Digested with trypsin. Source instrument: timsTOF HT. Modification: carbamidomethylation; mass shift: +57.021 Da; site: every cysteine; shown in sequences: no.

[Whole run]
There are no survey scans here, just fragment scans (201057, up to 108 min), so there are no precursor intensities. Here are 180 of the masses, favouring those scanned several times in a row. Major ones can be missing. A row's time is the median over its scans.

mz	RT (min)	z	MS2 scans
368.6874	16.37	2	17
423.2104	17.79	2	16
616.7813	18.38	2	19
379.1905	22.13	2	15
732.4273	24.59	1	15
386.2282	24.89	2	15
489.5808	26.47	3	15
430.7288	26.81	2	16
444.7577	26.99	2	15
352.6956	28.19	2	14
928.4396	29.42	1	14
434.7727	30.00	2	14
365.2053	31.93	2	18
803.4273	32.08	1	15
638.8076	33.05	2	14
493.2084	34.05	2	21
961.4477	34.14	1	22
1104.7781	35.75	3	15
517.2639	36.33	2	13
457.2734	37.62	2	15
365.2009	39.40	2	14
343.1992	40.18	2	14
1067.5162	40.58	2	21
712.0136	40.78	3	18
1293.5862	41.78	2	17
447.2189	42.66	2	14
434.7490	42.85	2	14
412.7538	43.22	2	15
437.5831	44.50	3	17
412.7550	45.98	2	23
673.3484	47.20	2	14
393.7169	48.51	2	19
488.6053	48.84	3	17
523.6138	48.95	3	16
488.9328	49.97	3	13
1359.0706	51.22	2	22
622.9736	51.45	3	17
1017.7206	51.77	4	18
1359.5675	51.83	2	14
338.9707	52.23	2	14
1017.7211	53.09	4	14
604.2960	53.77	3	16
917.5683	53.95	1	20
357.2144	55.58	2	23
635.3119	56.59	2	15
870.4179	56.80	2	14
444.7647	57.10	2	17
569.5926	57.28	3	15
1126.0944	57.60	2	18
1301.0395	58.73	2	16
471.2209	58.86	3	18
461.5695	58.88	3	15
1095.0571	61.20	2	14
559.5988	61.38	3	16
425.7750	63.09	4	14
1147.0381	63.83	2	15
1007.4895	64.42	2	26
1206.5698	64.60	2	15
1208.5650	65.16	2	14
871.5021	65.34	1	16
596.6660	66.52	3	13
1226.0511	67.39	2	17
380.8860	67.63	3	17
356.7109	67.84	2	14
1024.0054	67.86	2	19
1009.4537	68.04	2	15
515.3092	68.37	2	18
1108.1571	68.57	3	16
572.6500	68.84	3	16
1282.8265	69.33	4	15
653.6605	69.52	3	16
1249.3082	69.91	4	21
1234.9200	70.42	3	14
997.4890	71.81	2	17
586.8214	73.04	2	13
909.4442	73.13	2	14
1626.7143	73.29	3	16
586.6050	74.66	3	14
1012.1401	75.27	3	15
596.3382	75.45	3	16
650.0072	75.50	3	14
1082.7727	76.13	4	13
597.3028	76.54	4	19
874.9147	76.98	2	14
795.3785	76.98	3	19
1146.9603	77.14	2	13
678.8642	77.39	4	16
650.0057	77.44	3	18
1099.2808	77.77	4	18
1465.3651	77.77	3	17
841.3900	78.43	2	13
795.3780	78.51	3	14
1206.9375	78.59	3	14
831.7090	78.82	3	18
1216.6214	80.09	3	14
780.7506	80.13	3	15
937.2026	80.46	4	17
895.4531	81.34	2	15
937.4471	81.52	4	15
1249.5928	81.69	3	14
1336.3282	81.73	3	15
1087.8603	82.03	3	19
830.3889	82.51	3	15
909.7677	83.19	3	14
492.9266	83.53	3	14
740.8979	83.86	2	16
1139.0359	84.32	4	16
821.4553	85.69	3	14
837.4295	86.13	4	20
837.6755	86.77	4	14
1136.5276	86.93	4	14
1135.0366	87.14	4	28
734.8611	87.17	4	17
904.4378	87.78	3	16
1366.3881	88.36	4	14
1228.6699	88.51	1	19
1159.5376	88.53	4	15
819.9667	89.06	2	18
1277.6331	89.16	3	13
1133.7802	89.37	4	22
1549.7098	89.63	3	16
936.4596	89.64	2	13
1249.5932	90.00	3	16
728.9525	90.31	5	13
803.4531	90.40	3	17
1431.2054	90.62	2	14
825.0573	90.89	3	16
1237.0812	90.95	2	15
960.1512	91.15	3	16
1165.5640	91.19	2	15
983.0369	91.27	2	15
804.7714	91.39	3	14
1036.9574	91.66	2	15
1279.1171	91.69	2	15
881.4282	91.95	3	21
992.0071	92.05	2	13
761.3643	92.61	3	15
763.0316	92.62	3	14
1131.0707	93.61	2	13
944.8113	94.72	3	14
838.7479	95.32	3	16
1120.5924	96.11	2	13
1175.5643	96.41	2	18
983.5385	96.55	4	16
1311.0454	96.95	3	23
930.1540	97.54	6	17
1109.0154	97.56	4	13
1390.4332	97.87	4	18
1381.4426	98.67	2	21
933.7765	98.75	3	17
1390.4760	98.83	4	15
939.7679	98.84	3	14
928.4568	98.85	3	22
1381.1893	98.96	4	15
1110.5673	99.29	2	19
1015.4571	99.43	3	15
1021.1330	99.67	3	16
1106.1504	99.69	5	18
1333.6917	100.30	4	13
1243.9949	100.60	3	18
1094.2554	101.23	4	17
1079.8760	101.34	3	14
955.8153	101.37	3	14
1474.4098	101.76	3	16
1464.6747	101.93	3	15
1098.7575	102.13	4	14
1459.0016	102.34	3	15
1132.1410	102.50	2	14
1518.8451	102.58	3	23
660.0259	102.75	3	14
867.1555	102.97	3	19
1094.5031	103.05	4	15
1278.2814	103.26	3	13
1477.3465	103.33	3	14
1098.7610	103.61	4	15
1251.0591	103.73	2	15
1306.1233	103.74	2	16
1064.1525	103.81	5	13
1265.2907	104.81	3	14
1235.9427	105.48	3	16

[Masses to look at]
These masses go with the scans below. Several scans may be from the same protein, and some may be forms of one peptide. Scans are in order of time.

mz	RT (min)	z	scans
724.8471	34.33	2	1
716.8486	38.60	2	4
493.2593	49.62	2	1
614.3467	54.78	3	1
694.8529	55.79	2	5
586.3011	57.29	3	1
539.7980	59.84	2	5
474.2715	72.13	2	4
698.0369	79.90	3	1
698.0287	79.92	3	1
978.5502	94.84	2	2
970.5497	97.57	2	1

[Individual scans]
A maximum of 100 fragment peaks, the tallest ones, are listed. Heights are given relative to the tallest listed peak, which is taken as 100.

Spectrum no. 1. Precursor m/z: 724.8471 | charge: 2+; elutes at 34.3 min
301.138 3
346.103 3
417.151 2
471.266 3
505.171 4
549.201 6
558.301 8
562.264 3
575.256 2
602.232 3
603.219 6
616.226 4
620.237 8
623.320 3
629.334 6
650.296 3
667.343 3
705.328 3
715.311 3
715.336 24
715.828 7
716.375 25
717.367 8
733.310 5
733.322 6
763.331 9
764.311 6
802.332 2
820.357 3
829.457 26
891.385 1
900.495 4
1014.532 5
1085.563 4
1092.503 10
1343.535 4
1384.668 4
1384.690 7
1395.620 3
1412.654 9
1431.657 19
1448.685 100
Sequence: M[Oxidation]ESANAISASAQPR
How sure: 99%
Other possibilities: -
Peaks accounted for:
  346.103 b3-H2O
  417.151 b4-H2O
  471.266 y4
  549.201 b5
  558.301 y5
  602.232 b6-H2O
  603.219 b6-NH3
  620.237 b6
  629.334 y6
  705.328 a7
  715.311 b7-H2O
  715.828 p-H2O++
  716.375 y7
  733.322 b7
  802.332 b8-H2O
  820.357 b8
  829.457 y8
  891.385 b9
  900.495 y9
  1014.532 y10
  1085.563 y11
  1448.685 p

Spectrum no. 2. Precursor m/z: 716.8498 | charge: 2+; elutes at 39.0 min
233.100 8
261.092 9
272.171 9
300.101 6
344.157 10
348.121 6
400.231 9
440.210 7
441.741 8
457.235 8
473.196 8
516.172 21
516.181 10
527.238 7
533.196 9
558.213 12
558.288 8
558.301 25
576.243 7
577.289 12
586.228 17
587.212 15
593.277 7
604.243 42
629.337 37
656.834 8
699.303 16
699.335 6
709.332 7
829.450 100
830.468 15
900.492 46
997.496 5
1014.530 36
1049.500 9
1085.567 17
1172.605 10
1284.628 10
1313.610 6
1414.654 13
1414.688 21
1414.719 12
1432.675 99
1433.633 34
Against scan 1, this peptide measures about 15.99 Da lighter. The peaks in common include scan 1's y5, y6, y8, y9, y10 and y11. Shifted by that mass: that scan's b5 to 533.196, b6 to 604.243.
Sequence: MESANAISASAQPR
How sure: 99%
Other possibilities: -
Peaks accounted for:
  233.100 a2
  261.092 b2
  272.171 y2
  344.157 internal SANA
  348.121 b3
  400.231 y3
  441.741 y9-H2O++
  516.172 b5-NH3
  533.196 b5
  558.301 y5
  576.243 a6
  586.228 b6-H2O
  587.212 b6-NH3
  604.243 b6
  629.337 y6
  699.303 b7-H2O
  699.335 y7-NH3
  829.450 y8
  900.492 y9
  997.496 y10-NH3
  1014.530 y10
  1085.567 y11
  1172.605 y12
  1284.628 y13-NH3

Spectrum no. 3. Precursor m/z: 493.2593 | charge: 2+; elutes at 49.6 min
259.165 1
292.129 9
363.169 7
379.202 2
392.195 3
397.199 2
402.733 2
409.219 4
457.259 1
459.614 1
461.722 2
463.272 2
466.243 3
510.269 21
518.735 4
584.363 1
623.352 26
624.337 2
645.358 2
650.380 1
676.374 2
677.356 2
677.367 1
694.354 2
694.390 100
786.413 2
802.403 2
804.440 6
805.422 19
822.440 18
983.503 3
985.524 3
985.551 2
Sequence: YQALTFSR
How sure: 99%
Other possibilities: -
Peaks accounted for:
  292.129 b2
  363.169 b3
  392.195 y3-NH3
  409.219 y3
  510.269 y4
  623.352 y5
  676.374 y6-H2O
  677.367 y6-NH3
  694.390 y6
  804.440 y7-H2O
  805.422 y7-NH3
  822.440 y7

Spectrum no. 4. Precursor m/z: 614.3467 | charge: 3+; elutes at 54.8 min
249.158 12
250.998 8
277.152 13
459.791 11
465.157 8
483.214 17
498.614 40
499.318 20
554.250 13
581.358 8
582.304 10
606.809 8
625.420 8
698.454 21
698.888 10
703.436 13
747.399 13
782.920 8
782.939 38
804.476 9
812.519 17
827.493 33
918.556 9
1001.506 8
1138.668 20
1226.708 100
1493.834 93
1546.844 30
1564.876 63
Sequence: LYAPEQQALEAKPALAK
How sure: 90%
Other possibilities: -
Peaks accounted for:
  249.158 a2
  277.152 b2
  483.214 internal PEQQ
  498.614 y14+++
  499.318 y5
  698.454 y7
  698.888 y13++
  747.399 b14-NH3++
  782.939 y15++
  827.493 y8
  1493.834 y14
  1546.844 y15-H2O
  1564.876 y15

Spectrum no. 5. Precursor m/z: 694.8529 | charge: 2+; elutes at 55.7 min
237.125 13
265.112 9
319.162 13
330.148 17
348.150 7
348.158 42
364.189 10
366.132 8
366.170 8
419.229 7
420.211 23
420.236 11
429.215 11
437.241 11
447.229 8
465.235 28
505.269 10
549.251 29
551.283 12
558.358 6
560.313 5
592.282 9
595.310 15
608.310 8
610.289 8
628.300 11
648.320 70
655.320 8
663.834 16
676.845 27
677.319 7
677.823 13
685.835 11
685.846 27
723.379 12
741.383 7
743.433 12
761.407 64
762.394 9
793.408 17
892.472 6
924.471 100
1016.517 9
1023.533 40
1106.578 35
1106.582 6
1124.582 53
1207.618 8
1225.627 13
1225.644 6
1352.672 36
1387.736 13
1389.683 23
Sequence: YTTVYLVETDGK
How sure: 99%
Other possibilities: -
Peaks accounted for:
  237.125 a2
  319.162 y3
  348.158 b3-H2O
  364.189 internal TVY
  366.170 b3
  420.211 y4
  437.241 a4
  447.229 b4-H2O
  465.235 b4
  505.269 internal YLVE
  549.251 y5
  610.289 b5-H2O
  628.300 b5
  648.320 y6
  685.846 p-H2O++
  723.379 b6-H2O
  741.383 b6
  761.407 y7
  924.471 y8
  1023.533 y9
  1106.578 y10-H2O
  1124.582 y10
  1207.618 y11-H2O
  1225.627 y11

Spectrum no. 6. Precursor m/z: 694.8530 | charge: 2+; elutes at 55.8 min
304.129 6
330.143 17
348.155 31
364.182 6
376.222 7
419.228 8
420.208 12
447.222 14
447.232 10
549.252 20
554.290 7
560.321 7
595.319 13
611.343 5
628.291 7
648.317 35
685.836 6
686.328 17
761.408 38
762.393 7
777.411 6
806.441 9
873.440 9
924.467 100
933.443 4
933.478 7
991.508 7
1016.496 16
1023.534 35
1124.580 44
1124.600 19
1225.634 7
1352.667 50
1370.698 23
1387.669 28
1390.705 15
The same precursor as scan 5 and at about the same time. The peaks in common include that scan's y4, y5, y6, y7, y8, y9, y10 and y11.
Sequence: YTTVYLVETDGK
How sure: 99%
Other possibilities: -
Peaks accounted for:
  348.155 b3-H2O
  376.222 internal VYL
  420.208 y4
  447.222 b4-H2O
  549.252 y5
  554.290 y10-NH3++
  628.291 b5
  648.317 y6
  685.836 p-H2O++
  686.328 p-NH3++
  761.408 y7
  924.467 y8
  1023.534 y9
  1124.580 y10
  1225.634 y11

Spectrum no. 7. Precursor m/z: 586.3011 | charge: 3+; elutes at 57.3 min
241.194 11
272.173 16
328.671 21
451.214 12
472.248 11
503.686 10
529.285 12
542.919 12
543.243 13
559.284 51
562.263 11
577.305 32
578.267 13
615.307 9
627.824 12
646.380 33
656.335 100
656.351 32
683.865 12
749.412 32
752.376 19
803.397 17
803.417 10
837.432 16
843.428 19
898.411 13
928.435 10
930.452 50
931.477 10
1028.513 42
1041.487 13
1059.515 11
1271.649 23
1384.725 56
Sequence: DGSLLDKPGAFPSAEPR
How sure: 99%
Other possibilities: -
Peaks accounted for:
  272.173 y2
  328.671 y6++
  472.248 y4
  559.284 y5
  656.335 y6
  683.865 y13-H2O++
  749.412 y14++
  803.397 y7
  931.477 y9
  1028.513 y10
  1271.649 y12
  1384.725 y13

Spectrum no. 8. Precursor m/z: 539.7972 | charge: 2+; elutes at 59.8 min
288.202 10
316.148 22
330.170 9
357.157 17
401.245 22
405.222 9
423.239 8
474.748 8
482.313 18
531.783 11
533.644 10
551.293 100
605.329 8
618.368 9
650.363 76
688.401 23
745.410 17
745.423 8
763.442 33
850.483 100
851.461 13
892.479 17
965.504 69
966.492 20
Sequence: LDSLVQTFR
How sure: 99%
Other possibilities: -
Peaks accounted for:
  316.148 b3
  405.222 y3-H2O
  423.239 y3
  474.748 y8-NH3++
  551.293 y4
  650.363 y5
  745.423 y6-H2O
  763.442 y6
  850.483 y7
  965.504 y8

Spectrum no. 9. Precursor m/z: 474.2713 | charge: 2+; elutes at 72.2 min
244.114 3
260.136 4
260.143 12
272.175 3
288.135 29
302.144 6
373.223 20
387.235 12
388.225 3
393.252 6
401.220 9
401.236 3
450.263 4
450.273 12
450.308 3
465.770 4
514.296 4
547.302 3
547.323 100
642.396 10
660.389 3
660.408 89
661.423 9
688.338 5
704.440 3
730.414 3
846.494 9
Sequence: WTLTTGLR
How sure: 65%
Other possibilities: none of these (35%)
Peaks accounted for:
  260.136 a2
  288.135 b2
  373.223 a3
  401.220 b3
  547.323 y5
  642.396 y6-H2O
  660.408 y6

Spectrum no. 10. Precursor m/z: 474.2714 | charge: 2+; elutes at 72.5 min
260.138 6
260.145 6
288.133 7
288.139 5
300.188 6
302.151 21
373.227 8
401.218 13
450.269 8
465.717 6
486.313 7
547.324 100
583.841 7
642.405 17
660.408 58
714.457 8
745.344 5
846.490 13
Sequence: WTLTTGLR
How sure: 75%
Other possibilities: none of these (25%)
Peaks accounted for:
  260.138 a2
  288.133 b2
  373.227 a3
  401.218 b3
  547.324 y5
  642.405 y6-H2O
  660.408 y6

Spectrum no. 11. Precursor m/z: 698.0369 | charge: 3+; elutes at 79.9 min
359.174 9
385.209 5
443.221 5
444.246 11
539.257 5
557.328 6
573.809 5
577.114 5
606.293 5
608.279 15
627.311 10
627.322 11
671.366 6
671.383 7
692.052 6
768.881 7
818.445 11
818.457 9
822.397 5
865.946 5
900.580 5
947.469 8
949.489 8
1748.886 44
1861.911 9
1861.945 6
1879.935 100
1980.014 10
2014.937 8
Sequence: LVMPEHLPVEEFNLPEAK
How sure: 90%
Other possibilities: -
Peaks accounted for:
  444.246 y4
  557.328 y5
  627.311 y16+++
  671.366 y6
  818.445 y7
  865.946 y15-H2O++
  947.469 y8
  1748.886 y15
  1861.911 y16-H2O
  1879.935 y16

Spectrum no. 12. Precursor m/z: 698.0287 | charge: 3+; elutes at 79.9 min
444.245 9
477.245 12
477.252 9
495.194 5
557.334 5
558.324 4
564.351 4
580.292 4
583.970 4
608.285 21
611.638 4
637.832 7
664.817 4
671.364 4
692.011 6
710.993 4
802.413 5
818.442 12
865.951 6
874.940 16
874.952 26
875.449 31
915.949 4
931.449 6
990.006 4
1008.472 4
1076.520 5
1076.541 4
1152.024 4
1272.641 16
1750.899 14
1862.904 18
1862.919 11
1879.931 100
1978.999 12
The same precursor as scan 11 and at about the same time. The peaks in common include that scan's y4, y5, y6, y7 and y16.
Sequence: LVMPEHLPVEEFNLPEAK
How sure: 99%
Other possibilities: -
Peaks accounted for:
  444.245 y4
  477.245 internal PEHL
  557.334 y5
  637.832 b11++
  671.364 y6
  802.413 b7-H2O
  818.442 y7
  865.951 y15-H2O++
  874.952 y15++
  875.449 y15++ iso1
  931.449 y16-H2O++
  990.006 y17++
  1076.520 y9
  1272.641 y11
  1862.904 y16-NH3
  1879.931 y16
  1978.999 y17

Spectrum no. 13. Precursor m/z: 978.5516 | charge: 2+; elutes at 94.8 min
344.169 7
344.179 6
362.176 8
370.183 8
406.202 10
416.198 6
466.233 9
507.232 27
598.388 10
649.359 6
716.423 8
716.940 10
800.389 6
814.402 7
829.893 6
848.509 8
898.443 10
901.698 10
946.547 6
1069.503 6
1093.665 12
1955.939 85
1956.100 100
Sequence: M[Oxidation]LTYPQIDPVALAIGPLK
How sure: 60%
Other possibilities: none of these (40%)
Peaks accounted for:
  344.169 b3-H2O
  362.176 b3
  507.232 b4-H2O
  598.388 y6
  716.423 y14++
  946.547 p-CH4SO++
  1093.665 y11

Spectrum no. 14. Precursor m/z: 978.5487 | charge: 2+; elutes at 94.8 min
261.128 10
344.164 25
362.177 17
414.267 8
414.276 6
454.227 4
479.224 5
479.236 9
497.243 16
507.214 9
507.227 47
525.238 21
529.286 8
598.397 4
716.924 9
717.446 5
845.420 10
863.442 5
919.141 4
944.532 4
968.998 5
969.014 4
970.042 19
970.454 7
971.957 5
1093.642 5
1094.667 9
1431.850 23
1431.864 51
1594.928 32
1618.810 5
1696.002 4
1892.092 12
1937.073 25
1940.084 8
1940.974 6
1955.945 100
Sequence: M[Oxidation]LTYPQIDPVALAIGPLK
How sure: 90%
Other possibilities: -
Peaks accounted for:
  261.128 b2
  344.164 b3-H2O
  362.177 b3
  414.267 y4
  497.243 a4
  507.227 b4-H2O
  525.238 b4
  598.397 y6
  845.420 b7-H2O
  863.442 b7
  970.042 p-NH3++
  1093.642 y11
  1431.864 y14
  1594.928 y15

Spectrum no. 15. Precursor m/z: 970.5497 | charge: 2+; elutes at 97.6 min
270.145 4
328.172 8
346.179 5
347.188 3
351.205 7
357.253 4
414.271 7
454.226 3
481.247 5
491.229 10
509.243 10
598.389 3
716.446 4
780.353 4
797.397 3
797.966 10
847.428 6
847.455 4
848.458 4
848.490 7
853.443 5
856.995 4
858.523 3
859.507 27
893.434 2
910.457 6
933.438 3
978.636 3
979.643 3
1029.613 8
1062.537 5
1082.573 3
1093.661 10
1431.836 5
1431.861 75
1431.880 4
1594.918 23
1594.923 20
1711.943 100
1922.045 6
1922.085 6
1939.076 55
Relative to scan 14, the neutral mass is about 16.00 Da lighter. The peaks in common include that scan's y4, y6, y11, y14 and y15. Shifted by that mass: that scan's b3 to 346.179, b4 to 509.243, b7 to 847.428.
Sequence: MLTYPQIDPVALAIGPLK
How sure: 90%
Other possibilities: -
Peaks accounted for:
  328.172 b3-H2O
  346.179 b3
  357.253 y3
  414.271 y4
  454.226 internal PQID
  481.247 a4
  491.229 b4-H2O
  509.243 b4
  598.389 y6
  797.966 y15++
  847.428 b7
  848.490 y16++
  978.636 y10
  979.643 y10 iso1
  1093.661 y11
  1431.861 y14
  1594.918 y15

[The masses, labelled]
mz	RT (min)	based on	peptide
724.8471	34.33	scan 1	M[Oxidation]ESANAISASAQPR
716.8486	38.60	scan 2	MESANAISASAQPR
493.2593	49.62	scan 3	YQALTFSR
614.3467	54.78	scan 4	LYAPEQQALEAKPALAK
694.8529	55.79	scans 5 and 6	YTTVYLVETDGK
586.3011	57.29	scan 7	DGSLLDKPGAFPSAEPR
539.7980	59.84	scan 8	LDSLVQTFR
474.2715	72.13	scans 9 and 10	WTLTTGLR (uncertain)
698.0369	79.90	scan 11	LVMPEHLPVEEFNLPEAK
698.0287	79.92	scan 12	LVMPEHLPVEEFNLPEAK
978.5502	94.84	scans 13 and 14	M[Oxidation]LTYPQIDPVALAIGPLK
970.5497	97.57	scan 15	MLTYPQIDPVALAIGPLK